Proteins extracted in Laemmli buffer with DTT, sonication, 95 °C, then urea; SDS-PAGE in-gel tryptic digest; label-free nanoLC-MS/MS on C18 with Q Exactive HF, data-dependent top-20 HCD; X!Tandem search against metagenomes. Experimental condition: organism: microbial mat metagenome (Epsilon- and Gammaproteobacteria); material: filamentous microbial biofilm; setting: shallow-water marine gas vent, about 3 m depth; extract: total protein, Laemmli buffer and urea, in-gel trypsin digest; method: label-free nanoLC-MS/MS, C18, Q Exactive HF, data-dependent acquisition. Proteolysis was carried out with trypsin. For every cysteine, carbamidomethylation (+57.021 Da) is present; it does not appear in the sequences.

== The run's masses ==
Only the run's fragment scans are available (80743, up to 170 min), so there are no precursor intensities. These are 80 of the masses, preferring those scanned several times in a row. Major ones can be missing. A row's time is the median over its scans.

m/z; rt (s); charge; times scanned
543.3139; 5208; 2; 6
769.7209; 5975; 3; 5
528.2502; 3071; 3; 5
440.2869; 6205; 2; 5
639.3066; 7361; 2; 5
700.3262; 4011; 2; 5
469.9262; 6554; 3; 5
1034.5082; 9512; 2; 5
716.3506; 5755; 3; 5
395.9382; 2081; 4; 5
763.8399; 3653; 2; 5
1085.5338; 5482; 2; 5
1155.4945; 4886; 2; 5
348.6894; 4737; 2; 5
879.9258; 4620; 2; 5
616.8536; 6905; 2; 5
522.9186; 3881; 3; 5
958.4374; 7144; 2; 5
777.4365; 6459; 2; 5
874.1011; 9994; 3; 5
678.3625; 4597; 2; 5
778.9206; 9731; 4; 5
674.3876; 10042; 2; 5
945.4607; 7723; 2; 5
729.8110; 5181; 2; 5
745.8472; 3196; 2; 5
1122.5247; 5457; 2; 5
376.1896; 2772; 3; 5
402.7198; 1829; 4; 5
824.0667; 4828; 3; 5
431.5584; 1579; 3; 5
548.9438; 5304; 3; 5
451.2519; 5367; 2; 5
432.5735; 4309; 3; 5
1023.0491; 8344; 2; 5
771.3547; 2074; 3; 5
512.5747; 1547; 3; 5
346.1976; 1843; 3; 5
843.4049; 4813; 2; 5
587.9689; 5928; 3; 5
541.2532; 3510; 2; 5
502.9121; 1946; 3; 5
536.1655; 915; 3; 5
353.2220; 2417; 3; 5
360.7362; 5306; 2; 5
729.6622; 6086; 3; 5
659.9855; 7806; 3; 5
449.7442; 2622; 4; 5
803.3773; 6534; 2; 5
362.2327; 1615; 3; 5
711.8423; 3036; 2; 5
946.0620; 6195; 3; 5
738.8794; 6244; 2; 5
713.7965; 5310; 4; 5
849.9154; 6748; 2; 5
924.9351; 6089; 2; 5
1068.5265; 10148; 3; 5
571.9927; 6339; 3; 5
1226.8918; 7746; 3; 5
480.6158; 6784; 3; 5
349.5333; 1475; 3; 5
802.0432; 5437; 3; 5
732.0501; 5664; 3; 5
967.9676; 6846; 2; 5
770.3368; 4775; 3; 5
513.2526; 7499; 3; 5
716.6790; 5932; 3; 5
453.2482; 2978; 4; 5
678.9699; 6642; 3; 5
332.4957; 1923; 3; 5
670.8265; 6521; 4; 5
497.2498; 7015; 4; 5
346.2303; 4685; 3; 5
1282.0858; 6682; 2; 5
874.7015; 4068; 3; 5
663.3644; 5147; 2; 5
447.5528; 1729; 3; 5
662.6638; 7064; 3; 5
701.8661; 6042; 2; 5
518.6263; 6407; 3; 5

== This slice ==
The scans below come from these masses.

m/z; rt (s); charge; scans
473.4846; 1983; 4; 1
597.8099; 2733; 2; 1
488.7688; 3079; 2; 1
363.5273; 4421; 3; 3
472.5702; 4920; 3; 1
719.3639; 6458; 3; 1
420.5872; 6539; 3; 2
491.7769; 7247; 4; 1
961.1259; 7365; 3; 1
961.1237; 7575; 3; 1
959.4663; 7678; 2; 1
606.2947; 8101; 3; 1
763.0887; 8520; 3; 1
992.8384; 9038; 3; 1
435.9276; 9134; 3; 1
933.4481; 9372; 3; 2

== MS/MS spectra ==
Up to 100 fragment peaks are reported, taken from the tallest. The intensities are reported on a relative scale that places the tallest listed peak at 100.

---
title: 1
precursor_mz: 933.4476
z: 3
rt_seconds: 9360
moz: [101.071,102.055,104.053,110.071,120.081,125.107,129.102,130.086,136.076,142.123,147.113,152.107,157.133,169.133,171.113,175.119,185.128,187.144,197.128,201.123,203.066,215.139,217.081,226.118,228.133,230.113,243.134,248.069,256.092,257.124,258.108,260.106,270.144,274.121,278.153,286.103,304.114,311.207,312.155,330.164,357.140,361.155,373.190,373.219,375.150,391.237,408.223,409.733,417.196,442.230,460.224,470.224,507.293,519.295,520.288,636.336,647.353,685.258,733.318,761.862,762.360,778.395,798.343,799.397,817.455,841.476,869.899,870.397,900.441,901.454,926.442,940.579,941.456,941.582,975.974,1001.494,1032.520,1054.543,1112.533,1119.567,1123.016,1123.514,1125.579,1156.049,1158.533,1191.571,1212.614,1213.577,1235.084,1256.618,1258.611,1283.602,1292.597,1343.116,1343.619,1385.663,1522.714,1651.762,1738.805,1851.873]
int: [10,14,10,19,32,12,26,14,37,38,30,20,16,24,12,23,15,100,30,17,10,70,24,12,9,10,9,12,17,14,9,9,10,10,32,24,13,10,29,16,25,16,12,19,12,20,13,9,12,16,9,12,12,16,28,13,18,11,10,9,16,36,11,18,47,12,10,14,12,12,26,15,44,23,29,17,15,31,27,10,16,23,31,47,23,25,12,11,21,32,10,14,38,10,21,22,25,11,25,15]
Candidate sequences:
* LTSSPSCIVLSEHDM[+15.9949]ALYMQQLMK	65%
* LTSSPSCIVLSEH[+15.9949]DMALYMQQLMK	35%
Peak labels, taking the likeliest candidate:
- 187.144: a2
- 215.139: b2
- 941.456: y7
- 1292.597: y22^2
- 136.076: Y immonium
- 778.395: y6
- 278.153: y2
- 1256.618: b12-H2O
- 1054.543: y8
- 1125.579: y9
- 147.113: y1
- 197.128: b2-H2O
- 312.155: LSE-H2O internal
- 129.102: y1-H2O
- 1343.619: y23^2 iso1
- 391.237: y3
- 110.071: H immonium
- 647.353: y5
- 361.155: SCI internal
- 519.295: y4
- 330.164: LSE internal
- 102.055: E immonium
- 130.086: y1-NH3
- 1283.602: y22-H2O^2
- 373.190: CIV internal
- 733.318: b7
- 1343.116: y23^2
- 104.053: M immonium
- 101.071: Q immonium
- 460.224: SCIV internal

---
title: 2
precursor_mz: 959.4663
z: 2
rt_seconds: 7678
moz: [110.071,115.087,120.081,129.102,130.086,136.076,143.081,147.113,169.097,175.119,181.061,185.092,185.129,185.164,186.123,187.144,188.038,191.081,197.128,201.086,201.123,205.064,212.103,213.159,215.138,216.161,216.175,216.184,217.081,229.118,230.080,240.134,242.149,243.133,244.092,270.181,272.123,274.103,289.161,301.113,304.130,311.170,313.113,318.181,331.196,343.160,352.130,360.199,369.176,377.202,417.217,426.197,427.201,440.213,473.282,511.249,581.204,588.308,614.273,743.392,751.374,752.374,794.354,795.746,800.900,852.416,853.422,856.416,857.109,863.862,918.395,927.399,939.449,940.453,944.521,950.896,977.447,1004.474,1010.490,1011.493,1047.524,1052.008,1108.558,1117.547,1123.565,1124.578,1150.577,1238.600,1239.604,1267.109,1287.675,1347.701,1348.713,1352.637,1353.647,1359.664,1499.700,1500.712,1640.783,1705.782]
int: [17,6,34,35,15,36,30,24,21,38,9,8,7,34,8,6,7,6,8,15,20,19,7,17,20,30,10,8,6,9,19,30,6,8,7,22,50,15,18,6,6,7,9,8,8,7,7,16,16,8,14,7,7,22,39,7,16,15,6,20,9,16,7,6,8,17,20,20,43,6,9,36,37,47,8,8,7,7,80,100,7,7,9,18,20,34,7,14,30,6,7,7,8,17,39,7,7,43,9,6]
Candidate sequences:
* IVGM[+15.9949]FDDIASTYDLANR selected as M+1	90%
Peak labels:
- 1011.493: y9 iso1
- 1010.490: y9
- 940.453: y8 iso1
- 473.282: y4
- 175.119: y1
- 939.449: y8
- 136.076: Y immonium
- 185.164: a2
- 1124.578: y10 iso1
- 120.081: F immonium
- 1239.604: y11 iso1
- 270.181: b3
- 853.422: y7 iso1
- 1123.565: y10
- 289.161: y2
- 213.159: b2
- 852.416: y7
- 752.374: y6 iso1
- 360.199: y3
- 588.308: y5
- 1238.600: y11
- 417.217: b4
- 751.374: y6
- 352.130: GM[+15.9949]F internal
- 304.130: VGM[+15.9949] internal

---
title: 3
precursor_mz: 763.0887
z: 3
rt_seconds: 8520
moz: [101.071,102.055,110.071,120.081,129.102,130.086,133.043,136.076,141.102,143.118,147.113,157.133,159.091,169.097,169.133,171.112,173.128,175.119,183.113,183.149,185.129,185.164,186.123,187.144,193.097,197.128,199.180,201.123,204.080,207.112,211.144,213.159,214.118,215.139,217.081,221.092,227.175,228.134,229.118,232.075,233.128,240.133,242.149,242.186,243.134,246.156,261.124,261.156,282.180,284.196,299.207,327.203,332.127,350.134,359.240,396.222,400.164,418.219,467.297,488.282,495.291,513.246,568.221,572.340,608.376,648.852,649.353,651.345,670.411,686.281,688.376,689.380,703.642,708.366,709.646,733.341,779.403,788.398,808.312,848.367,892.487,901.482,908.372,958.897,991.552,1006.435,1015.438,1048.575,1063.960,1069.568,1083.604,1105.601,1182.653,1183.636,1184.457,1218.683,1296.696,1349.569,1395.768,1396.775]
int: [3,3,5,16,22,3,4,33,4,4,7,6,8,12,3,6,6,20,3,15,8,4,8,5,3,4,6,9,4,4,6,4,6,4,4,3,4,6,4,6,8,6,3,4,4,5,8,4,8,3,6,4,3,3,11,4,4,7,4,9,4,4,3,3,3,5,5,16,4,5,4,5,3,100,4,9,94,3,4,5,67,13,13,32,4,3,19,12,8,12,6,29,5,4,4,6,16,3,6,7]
Candidate sequences:
* LKIDTVCAPALGGVLAGYELAR	50%
* IKIDTVCAPALGGVLAGYELAR	50%
Peak labels, taking the likeliest candidate:
- 708.366: y6
- 779.403: y7
- 892.487: y8
- 136.076: Y immonium
- 1105.601: y11
- 175.119: y1
- 1296.696: b13
- 651.345: y5
- 901.482: b8
- 1069.568: b10
- 1048.575: y10
- 169.097: AP internal
- 359.240: y3
- 201.123: TV internal
- 488.282: y4
- 185.129: AL internal
- 282.180: PAL internal
- 1396.775: b14 iso1
- 228.134: LGG internal
- 1395.768: b14
- 173.128: TV-CO internal
- 1218.683: y12
- 240.133: APA internal
- 232.075: CA internal
- 157.133: AL-CO internal
- 171.112: LG internal
- 214.118: GGV internal
- 246.156: y2
- 1182.653: b11
- 649.353: b13^2 iso1
- 648.852: b13^2
- 689.380: b14-H2O^2
- 143.118: LG-CO internal
- 185.164: VL-CO internal
- 495.291: PALGGV internal
- 213.159: VL internal
- 215.139: EL-CO internal
- 670.411: b6
- 133.043: C(cam) immonium
- 204.080: CA-CO internal
- 229.118: ID internal
- 400.164: CAPA internal
- 991.552: y9
- 217.081: DT internal
- 327.203: LGGV internal
- 242.186: b2
- 141.102: AP-CO internal
- 243.134: EL internal
- 396.222: PALGG internal
- 169.133: b3-H2O^2
- 102.055: E immonium
- 350.134: GYE internal
- 242.149: ALG internal
- 284.196: VLA internal
- 221.092: GY internal
- 193.097: GY-CO internal
- 183.113: TV-H2O internal

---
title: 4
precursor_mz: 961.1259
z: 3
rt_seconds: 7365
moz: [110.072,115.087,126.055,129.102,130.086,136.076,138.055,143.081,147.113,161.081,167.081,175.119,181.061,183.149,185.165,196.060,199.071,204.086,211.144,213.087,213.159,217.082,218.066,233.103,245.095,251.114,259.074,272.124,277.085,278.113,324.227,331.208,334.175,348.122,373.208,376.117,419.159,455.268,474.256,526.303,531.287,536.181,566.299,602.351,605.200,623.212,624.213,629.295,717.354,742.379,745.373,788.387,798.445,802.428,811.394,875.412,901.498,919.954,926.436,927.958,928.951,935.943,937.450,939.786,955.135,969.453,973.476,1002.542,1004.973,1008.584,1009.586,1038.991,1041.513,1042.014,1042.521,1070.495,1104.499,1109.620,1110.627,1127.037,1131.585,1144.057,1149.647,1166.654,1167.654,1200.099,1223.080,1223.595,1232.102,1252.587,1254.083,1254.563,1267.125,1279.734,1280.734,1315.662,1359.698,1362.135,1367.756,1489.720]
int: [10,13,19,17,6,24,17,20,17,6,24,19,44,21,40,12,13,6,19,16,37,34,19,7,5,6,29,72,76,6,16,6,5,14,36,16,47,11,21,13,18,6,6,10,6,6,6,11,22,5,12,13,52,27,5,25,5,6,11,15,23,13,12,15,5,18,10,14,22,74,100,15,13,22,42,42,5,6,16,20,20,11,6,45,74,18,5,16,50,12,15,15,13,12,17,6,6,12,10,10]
Candidate sequences:
* AAEM[+15.9949]PIIMASTEGGM[+15.9949]DIETVAEKTPEK	99%
Peak labels:
- 272.124: b3
- 1232.102: y23^2
- 419.159: b4
- 1070.495: y20^2
- 373.208: y3
- 802.428: y7
- 875.412: y16^2
- 1004.973: y19^2
- 474.256: y4
- 1127.037: y21^2
- 143.081: b2
- 1131.585: y10
- 969.453: y18^2
- 1200.099: y23-CH4SO^2
- 129.102: y1-H2O
- 147.113: y1
- 324.227: PII internal
- 1223.595: y23-NH3^2
- 939.786: precursor-CH4SO^3
- 348.122: AEM[+15.9949] internal
- 1002.542: y9
- 526.303: PIIMA internal
- 115.087: a2
- 937.450: y18-CH4SO^2
- 455.268: PIIM internal
- 629.295: b6
- 1489.720: y13-NH3
- 602.351: y5
- 1359.698: y12
- 130.086: y1-NH3
- 566.299: y10^2
- 901.498: y8
- 742.379: b7

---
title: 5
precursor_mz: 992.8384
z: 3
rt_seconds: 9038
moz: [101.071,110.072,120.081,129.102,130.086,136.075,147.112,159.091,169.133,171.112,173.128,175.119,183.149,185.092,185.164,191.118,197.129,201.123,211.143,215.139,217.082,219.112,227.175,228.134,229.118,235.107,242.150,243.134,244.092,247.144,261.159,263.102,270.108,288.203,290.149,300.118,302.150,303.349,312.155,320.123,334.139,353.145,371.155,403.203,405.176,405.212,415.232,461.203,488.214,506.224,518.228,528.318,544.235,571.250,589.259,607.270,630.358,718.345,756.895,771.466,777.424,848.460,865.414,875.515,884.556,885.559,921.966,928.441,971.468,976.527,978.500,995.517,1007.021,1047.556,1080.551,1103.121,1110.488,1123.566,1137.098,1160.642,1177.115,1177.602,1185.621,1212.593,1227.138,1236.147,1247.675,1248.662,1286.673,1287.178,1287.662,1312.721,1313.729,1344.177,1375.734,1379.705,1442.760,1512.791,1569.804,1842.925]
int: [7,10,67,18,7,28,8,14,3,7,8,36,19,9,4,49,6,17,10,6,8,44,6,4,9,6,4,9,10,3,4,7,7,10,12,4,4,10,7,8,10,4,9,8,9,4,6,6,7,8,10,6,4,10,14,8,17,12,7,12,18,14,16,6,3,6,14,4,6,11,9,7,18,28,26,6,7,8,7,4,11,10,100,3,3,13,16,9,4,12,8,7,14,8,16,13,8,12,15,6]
Candidate sequences:
* AFADTTPIFGICLGHQSIAQAFGGEVIR	99%
Peak labels:
- 1185.621: y22^2
- 120.081: F immonium
- 191.118: a2
- 219.112: b2
- 175.119: y1
- 1047.556: y10
- 1080.551: y20^2
- 183.149: PI-CO internal
- 1007.021: y19^2
- 777.424: y7
- 201.123: SI internal
- 630.358: y6
- 1247.675: y12
- 865.414: b16^2
- 1375.734: y13
- 1569.804: y15
- 848.460: y8
- 589.259: b6-H2O
- 921.966: y17^2
- 1236.147: y23^2
- 1379.705: y26^2
- 290.149: b3
- 1512.791: y14
- 1177.115: y22-NH3^2
- 976.527: y9
- 334.139: FAD internal
- 244.092: GGE internal
- 110.072: H immonium
- 211.143: PI internal
- 288.203: y2
- 978.500: y18^2
- 229.118: EV internal
- 405.176: b4
- 506.224: b5
- 1344.177: y25^2
- 217.082: DT internal
- 173.128: SI-CO internal
- 607.270: b6
- 756.895: y14^2
- 101.071: Q immonium
- 488.214: b5-H2O
- 1137.098: y21^2
- 171.112: GI internal
- 415.232: PIFG internal
- 1842.925: y17
- 528.318: PIFGI internal
- 261.159: IF internal
- 1286.673: y24^2
- 1160.642: y11
- 1227.138: y23-H2O^2

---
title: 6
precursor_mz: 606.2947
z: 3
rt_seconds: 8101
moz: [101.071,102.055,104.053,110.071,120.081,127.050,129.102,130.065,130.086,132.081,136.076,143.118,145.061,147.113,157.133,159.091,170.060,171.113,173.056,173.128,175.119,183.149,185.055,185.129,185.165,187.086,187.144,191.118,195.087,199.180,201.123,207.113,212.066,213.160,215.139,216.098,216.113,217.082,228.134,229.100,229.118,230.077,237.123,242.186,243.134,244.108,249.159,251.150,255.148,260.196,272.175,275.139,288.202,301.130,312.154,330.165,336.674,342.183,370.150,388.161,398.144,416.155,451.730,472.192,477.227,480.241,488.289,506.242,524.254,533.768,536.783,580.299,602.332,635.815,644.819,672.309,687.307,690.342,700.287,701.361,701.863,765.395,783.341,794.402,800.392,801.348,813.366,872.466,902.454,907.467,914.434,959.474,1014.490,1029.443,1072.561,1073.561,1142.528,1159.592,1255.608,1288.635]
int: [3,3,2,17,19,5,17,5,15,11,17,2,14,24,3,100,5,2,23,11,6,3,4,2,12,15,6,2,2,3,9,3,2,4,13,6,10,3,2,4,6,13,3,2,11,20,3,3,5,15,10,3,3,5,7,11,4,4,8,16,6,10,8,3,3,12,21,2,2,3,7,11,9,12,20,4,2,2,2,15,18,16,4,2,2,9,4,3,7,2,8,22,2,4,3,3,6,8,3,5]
Candidate sequences:
* DGGWIESIGHYNPMIK	99%
Peak labels:
- 159.091: W immonium
- 147.113: y1
- 173.056: b2
- 959.474: y8
- 488.289: y4
- 644.819: y11^2
- 244.108: GW internal
- 701.863: y12^2 iso1
- 110.071: H immonium
- 129.102: y1-H2O
- 136.076: Y immonium
- 765.395: y6
- 388.161: a4
- 130.086: y1-NH3
- 701.361: y12^2
- 260.196: y2
- 145.061: a2
- 215.139: IE-CO internal
- 230.077: b3
- 480.241: y8^2
- 635.815: y11-H2O^2
- 580.299: y10^2
- 243.134: IE internal
- 173.128: SI-CO internal
- 330.165: IES internal
- 216.113: GW-CO internal
- 416.155: b4
- 602.332: y5
- 201.123: SI internal
- 1159.592: y10
- 451.730: y7^2
- 902.454: y7
- 312.154: IES-H2O internal
- 536.783: y9^2
- 398.144: b4-H2O
- 301.130: HY internal
- 1288.635: y11
- 342.183: PMI internal
- 229.100: PM internal
- 102.055: E immonium
- 1073.561: y9 iso1
- 1072.561: y9
- 472.192: GHYN internal
- 217.082: ES internal
- 104.053: M immonium
- 794.402: y13^2
- 242.186: y2-H2O
- 171.113: IG internal
- 195.087: GH internal
- 143.118: IG-CO internal
- 212.066: b3-H2O

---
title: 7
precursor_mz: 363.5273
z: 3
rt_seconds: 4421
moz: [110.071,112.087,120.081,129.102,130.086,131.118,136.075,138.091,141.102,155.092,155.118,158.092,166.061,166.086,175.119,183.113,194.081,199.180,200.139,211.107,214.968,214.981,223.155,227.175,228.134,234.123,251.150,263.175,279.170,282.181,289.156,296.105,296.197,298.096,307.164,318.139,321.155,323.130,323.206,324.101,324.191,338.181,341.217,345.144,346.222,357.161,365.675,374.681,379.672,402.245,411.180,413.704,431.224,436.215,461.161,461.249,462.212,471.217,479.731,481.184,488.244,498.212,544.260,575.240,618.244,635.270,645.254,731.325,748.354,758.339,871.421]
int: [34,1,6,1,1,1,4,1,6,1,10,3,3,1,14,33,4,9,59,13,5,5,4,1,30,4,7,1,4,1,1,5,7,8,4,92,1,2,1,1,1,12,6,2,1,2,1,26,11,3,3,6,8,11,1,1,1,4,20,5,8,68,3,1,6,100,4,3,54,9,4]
Candidate sequences:
* LNLIHCYR	99%
Peak labels:
- 635.270: y4
- 318.139: y4^2
- 498.212: y3
- 200.139: a2
- 748.354: y5
- 110.071: H immonium
- 228.134: b2
- 374.681: y5^2
- 479.731: y7-NH3^2
- 175.119: y1
- 211.107: b2-NH3
- 338.181: y2
- 199.180: LI-CO internal
- 488.244: y7^2
- 298.096: HC internal
- 431.224: y6^2
- 251.150: IH internal
- 341.217: b3
- 618.244: y4-NH3
- 481.184: y3-NH3
- 296.105: CY-CO internal
- 223.155: IH-CO internal
- 136.075: Y immonium
- 158.092: y1-NH3
- 411.180: IHC internal
- 731.325: y5-NH3
- 227.175: LI internal
- 324.101: CY internal
- 324.191: b3-NH3
- 323.206: b3-H2O
- 461.161: HCY internal
- 112.087: R-NH3 immonium
- 321.155: y2-NH3

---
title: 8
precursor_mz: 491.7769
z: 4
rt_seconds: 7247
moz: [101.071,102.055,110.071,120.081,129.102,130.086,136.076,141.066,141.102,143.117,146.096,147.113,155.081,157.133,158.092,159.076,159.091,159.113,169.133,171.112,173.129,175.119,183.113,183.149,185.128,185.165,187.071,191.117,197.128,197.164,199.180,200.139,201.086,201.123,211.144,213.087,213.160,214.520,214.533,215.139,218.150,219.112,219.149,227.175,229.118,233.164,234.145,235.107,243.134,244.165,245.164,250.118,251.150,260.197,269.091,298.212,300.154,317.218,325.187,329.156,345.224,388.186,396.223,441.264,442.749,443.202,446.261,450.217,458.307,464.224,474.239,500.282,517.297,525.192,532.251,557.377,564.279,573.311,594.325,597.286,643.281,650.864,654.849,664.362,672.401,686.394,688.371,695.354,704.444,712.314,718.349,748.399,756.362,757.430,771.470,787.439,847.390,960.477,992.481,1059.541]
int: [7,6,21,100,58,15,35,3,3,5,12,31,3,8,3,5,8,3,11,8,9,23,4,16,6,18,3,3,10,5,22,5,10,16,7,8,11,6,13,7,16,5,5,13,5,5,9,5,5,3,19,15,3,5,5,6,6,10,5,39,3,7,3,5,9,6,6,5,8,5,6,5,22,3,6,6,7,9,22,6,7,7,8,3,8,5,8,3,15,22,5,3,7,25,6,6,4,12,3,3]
Candidate sequences:
* KVIESVYRPDLFAEVAK	99%
Peak labels:
- 120.081: F immonium
- 129.102: y1-H2O
- 136.076: Y immonium
- 147.113: y1
- 594.325: b10^2
- 517.297: y5
- 201.123: y2-NH3
- 218.150: y2
- 130.086: y1-NH3
- 317.218: y3
- 654.849: y11^2
- 211.144: b2-NH3
- 650.864: b11^2
- 446.261: y4
- 300.154: AEV internal
- 102.055: E immonium
- 532.251: YRPD internal
- 200.139: y2-H2O
- 159.113: y3^2
- 664.362: y6

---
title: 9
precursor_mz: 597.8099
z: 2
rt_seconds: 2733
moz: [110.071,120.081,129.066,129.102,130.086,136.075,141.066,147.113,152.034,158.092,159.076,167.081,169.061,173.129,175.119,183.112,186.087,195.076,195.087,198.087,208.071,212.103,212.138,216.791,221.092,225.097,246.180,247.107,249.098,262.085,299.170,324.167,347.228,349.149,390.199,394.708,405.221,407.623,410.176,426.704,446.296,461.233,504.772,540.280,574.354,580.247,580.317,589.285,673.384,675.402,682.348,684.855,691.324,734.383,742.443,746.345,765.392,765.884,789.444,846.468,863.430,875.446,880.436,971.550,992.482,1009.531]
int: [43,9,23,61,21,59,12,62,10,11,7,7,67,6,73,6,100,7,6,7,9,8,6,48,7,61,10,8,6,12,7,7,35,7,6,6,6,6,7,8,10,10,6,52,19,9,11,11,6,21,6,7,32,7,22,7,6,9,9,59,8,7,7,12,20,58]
Candidate sequences:
* GQYGNTQVTVK	99%
Peak labels:
- 186.087: b2
- 169.061: b2-NH3
- 147.113: y1
- 129.102: y1-H2O
- 136.075: Y immonium
- 846.468: y8
- 1009.531: y9
- 347.228: y3
- 675.402: y6
- 130.086: y1-NH3
- 574.354: y5
- 158.092: a2
- 246.180: y2
- 446.296: y4
- 789.444: y7
- 221.092: YG internal
- 349.149: b3

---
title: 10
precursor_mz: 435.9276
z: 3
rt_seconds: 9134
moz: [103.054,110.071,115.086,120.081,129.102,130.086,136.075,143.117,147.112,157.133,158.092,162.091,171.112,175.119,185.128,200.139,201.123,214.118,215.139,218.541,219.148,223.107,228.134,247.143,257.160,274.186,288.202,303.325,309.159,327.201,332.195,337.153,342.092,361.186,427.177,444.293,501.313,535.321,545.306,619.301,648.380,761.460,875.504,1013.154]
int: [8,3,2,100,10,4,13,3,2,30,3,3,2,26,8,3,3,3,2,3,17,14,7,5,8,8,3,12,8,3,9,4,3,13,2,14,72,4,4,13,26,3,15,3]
Candidate sequences:
* AIFVNIFGGIVR	99%
Peak labels:
- 120.081: F immonium
- 501.313: y5
- 157.133: a2
- 175.119: y1
- 648.380: y6
- 219.148: FV-CO internal
- 875.504: y8
- 444.293: y4
- 361.186: FVN internal
- 332.195: b3
- 257.160: y2-NH3
- 185.128: b2
- 274.186: y2
- 228.134: NI internal
- 247.143: FV internal
- 545.306: b5
- 214.118: VN internal
- 158.092: y1-NH3
- 143.117: GI-CO internal
- 761.460: y7
- 200.139: NI-CO internal
- 327.201: VNI internal
- 171.112: GI internal

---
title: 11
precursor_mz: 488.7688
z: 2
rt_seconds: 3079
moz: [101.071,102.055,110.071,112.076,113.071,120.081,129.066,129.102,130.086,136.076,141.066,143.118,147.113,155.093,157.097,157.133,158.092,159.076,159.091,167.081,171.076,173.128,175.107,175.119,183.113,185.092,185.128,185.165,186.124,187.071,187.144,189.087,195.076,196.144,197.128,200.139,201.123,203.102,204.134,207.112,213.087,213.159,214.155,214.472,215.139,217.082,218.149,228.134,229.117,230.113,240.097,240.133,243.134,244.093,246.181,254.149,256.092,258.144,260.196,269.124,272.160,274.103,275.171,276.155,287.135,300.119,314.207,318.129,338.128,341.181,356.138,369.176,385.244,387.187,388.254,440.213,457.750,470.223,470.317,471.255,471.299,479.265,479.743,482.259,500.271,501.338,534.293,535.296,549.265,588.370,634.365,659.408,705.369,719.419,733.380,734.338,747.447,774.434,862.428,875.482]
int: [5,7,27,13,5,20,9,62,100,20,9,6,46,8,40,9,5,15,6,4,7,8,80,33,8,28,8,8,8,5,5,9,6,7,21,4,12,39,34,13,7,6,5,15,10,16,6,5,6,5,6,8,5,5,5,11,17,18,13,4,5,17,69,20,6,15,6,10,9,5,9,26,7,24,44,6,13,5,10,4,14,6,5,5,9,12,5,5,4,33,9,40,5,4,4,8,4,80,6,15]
Candidate sequences:
* TTDASIIAGK	99%
Peak labels:
- 130.086: y1-NH3
- 175.107: a2
- 774.434: y8
- 275.171: y3
- 129.102: y1-H2O
- 147.113: y1
- 388.254: y4
- 659.408: y7
- 203.102: b2
- 204.134: y2
- 588.370: y6
- 185.092: b2-H2O
- 387.187: DASI internal
- 258.144: y3-NH3
- 256.092: DAS-H2O internal
- 274.103: DAS internal
- 217.082: TD internal
- 875.482: y9
- 300.119: b3-H2O
- 159.076: AS internal
- 201.123: SI internal
- 501.338: y5
- 254.149: ASI-H2O internal
- 318.129: b3
- 189.087: TD-CO internal
- 157.133: IA-CO internal
- 141.066: AS-H2O internal
- 129.066: AG internal
- 186.124: y2-H2O
- 173.128: SI-CO internal
- 185.128: IA internal
- 183.113: SI-H2O internal
- 385.244: ASII internal
- 314.207: SII internal
- 187.071: DA internal
- 272.160: ASI internal
- 101.071: AG-CO internal

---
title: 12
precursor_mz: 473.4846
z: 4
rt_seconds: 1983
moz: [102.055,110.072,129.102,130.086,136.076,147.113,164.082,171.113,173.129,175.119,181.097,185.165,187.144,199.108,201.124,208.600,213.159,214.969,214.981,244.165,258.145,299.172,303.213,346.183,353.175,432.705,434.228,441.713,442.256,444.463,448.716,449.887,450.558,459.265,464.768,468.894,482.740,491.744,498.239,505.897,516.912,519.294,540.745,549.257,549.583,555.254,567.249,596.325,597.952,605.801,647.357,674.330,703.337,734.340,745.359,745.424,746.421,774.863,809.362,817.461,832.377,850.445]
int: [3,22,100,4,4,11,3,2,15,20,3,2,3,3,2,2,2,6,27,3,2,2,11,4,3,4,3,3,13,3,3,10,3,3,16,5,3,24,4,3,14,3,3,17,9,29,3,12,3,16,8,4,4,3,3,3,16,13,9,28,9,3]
Candidate sequences:
* VKN[+0.9840]GSGHIDDRDHLGNR	90%
Peak labels:
- 555.254: y15^3
- 491.744: y8^2
- 110.072: H immonium
- 175.119: y1
- 549.257: y9^2
- 605.801: y10^2
- 516.912: y14^3
- 774.863: y14^2
- 596.325: y5
- 449.887: y11^3
- 832.377: y15^2
- 468.894: y12^3
- 674.330: y11^2
- 346.183: y3
- 459.265: y4
- 597.952: y16^3
- 434.228: y7^2
- 448.716: y16^4
- 482.740: y8-H2O^2
- 540.745: y9-NH3^2

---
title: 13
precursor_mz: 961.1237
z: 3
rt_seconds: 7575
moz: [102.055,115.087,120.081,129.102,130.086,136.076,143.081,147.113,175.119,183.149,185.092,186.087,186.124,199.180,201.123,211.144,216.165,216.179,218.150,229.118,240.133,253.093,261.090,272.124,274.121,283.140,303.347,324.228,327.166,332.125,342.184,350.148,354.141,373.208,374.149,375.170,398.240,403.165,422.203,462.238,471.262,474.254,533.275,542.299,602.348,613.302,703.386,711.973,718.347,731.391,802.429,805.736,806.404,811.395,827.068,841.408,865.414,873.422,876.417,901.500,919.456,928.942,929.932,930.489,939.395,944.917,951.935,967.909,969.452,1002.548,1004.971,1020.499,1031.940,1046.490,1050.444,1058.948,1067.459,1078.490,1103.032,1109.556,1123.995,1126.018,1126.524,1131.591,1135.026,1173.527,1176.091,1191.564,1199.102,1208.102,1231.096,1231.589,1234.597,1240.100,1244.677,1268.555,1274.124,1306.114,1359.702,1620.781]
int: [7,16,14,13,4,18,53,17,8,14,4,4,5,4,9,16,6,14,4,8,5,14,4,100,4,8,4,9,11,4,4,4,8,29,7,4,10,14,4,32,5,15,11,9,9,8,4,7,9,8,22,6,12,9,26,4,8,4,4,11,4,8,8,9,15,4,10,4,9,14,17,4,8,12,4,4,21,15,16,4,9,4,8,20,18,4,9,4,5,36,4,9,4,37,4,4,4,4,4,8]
Same precursor as scan 4, but 4 min later. A modification may sit on another residue here, which would move the fragments between the two sites. The peaks in common include that scan's y5, y7, y8, y9, y10, y12, y18^2 and y19^2.
Candidate sequences:
* AAEMPIIM[+15.9949]ASTEGGM[+15.9949]DIETVAEKTPEK	99%
Peak labels:
- 272.124: b3
- 143.081: b2
- 1240.100: y23^2
- 1208.102: y23-CH4SO^2
- 373.208: y3
- 802.429: y7
- 1131.591: y10
- 1135.026: y21^2
- 147.113: y1
- 1004.971: y19^2
- 1103.032: y21-CH4SO^2
- 211.144: PI internal
- 115.087: a2
- 1078.490: y20^2
- 474.254: y4
- 183.149: PI-CO internal
- 1002.548: y9
- 403.165: b4
- 129.102: y1-H2O
- 1046.490: y20-CH4SO^2
- 901.500: y8
- 602.348: y5
- 1231.589: y23-NH3^2
- 201.123: TV internal
- 969.452: y18^2
- 324.228: PII internal
- 542.299: PIIM[+15.9949]A internal
- 731.391: y6
- 1126.524: y21-NH3^2
- 613.302: b6
- 1620.781: y15
- 229.118: y4-NH3^2
- 102.055: E immonium
- 471.262: PIIM[+15.9949] internal
- 1126.018: y21-H2O^2
- 332.125: AEM internal
- 130.086: y1-NH3
- 1244.677: y11
- 261.090: EM internal
- 1231.096: y23-H2O^2
- 1359.702: y12
- 1191.564: y22^2
- 342.184: MPI internal
- 375.170: a4
- 873.422: b8

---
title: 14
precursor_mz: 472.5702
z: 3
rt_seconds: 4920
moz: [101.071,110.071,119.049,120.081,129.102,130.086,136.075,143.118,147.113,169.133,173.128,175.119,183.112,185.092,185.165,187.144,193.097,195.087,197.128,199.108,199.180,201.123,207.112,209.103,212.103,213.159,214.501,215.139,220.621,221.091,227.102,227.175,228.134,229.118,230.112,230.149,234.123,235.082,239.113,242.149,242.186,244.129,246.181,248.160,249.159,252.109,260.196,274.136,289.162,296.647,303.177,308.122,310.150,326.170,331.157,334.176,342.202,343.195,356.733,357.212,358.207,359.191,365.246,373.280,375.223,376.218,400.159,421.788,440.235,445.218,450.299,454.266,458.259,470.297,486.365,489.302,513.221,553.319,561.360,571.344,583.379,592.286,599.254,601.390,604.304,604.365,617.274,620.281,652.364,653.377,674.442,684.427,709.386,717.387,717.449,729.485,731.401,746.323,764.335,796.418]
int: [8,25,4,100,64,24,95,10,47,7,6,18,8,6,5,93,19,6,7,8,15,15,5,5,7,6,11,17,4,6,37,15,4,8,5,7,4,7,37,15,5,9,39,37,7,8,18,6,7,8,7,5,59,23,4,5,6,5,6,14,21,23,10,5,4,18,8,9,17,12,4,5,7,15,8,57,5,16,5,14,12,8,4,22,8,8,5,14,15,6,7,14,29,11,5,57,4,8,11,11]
Candidate sequences:
* THAYFSGYLQTK	99%
Peak labels:
- 120.081: F immonium
- 136.075: Y immonium
- 129.102: y1-H2O
- 310.150: b3
- 489.302: y4
- 147.113: y1
- 239.113: b2
- 248.160: y2
- 709.386: y6
- 110.071: H immonium
- 130.086: y1-NH3
- 359.191: y3-NH3
- 358.207: y3-H2O
- 193.097: GY-CO internal
- 376.218: y3
- 652.364: y5
- 242.149: LQ internal
- 620.281: b5
- 796.418: y7
- 764.335: b7
- 746.323: b7-H2O
- 592.286: a5
- 101.071: Q immonium
- 212.103: QT-H2O internal
- 230.149: y2-H2O
- 221.091: GY internal
- 334.176: GYL internal
- 308.122: SGY internal
- 343.195: LQT internal
- 209.103: HA internal
- 230.112: QT internal

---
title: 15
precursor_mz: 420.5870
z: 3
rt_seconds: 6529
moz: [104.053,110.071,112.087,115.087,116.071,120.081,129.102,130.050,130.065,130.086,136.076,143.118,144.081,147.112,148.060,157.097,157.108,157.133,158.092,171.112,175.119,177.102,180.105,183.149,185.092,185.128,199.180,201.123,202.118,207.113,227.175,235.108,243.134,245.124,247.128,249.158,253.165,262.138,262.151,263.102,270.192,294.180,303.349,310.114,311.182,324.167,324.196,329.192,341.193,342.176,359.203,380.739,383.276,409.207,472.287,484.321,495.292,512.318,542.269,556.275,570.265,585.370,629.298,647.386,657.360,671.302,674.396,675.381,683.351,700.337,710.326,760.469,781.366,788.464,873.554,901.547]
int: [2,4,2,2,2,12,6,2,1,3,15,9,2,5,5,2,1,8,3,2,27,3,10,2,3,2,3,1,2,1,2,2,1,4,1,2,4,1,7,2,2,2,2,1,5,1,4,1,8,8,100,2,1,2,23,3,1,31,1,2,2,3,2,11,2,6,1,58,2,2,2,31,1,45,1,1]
Candidate sequences:
* IRLEYIIPSR	99%
Peak labels:
- 359.203: y3
- 675.381: b5
- 788.464: b6
- 760.469: a6
- 512.318: b4
- 175.119: y1
- 472.287: y4
- 136.076: Y immonium
- 647.386: a5
- 180.105: y3^2
- 342.176: y3-NH3
- 341.193: y3-H2O
- 262.151: y2
- 253.165: b2-NH3
- 245.124: y2-NH3
- 585.370: y5
- 158.092: y1-NH3
- 185.092: PS internal
- 484.321: a4
- 199.180: II-CO internal
- 270.192: b2
- 157.097: PS-CO internal
- 227.175: II internal
- 112.087: R-NH3 immonium
- 873.554: a7
- 495.292: b4-NH3
- 901.547: b7
- 329.192: b5-H2O^2
- 383.276: b3
- 157.108: y1-H2O
- 243.134: LE internal

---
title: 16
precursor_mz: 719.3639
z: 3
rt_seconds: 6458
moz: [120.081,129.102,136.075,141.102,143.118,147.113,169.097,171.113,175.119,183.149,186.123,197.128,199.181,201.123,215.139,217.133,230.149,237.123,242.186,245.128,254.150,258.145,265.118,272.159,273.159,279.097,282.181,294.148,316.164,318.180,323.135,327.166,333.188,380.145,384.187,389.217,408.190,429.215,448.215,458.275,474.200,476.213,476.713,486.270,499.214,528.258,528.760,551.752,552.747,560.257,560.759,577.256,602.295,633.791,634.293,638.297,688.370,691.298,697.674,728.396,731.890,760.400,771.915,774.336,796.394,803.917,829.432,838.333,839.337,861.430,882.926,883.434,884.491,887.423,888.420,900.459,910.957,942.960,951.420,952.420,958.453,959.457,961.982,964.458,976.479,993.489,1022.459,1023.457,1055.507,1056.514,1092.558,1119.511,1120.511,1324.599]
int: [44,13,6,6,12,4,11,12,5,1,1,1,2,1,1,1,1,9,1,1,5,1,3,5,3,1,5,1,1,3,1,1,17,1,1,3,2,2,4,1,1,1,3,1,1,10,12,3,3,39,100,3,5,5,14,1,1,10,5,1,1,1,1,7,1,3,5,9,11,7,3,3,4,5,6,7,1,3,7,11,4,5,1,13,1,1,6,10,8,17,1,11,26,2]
Candidate sequences:
* GLTYDSGGLSLKPGTAMVNM[+15.9949]K	90%
Peak labels:
- 964.458: y9
- 129.102: y1-H2O
- 143.118: a2
- 171.113: b2
- 900.459: y9-CH4SO
- 861.430: y17^2
- 136.075: Y immonium
- 829.432: y17-CH4SO^2
- 254.150: b3-H2O
- 272.159: b3
- 147.113: y1
- 803.917: y16^2
- 942.960: y18^2
- 408.190: y3
- 760.400: y15^2
- 993.489: y19^2
- 910.957: y18-CH4SO^2
- 731.890: y14^2
- 230.149: y2-CH4SO
- 1092.558: y10
- 771.915: y16-CH4SO^2
- 294.148: y2
- 638.297: y5

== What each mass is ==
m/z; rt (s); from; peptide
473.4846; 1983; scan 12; VKN[+0.9840]GSGHIDDRDHLGNR
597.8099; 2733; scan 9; GQYGNTQVTVK
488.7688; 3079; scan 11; TTDASIIAGK
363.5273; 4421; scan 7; LNLIHCYR
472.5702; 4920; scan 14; THAYFSGYLQTK
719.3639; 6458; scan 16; GLTYDSGGLSLKPGTAMVNM[+15.9949]K
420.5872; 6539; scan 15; IRLEYIIPSR
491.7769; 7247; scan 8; KVIESVYRPDLFAEVAK
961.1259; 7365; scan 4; AAEM[+15.9949]PIIMASTEGGM[+15.9949]DIETVAEKTPEK
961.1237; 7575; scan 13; AAEMPIIM[+15.9949]ASTEGGM[+15.9949]DIETVAEKTPEK
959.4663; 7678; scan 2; IVGM[+15.9949]FDDIASTYDLANR selected as M+1
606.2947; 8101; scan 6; DGGWIESIGHYNPMIK
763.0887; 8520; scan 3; LKIDTVCAPALGGVLAGYELAR (I or L uncertain)
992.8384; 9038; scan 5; AFADTTPIFGICLGHQSIAQAFGGEVIR
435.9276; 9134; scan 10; AIFVNIFGGIVR
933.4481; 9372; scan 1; LTSSPSCIVLSEHDM[+15.9949]ALYMQQLMK (site uncertain)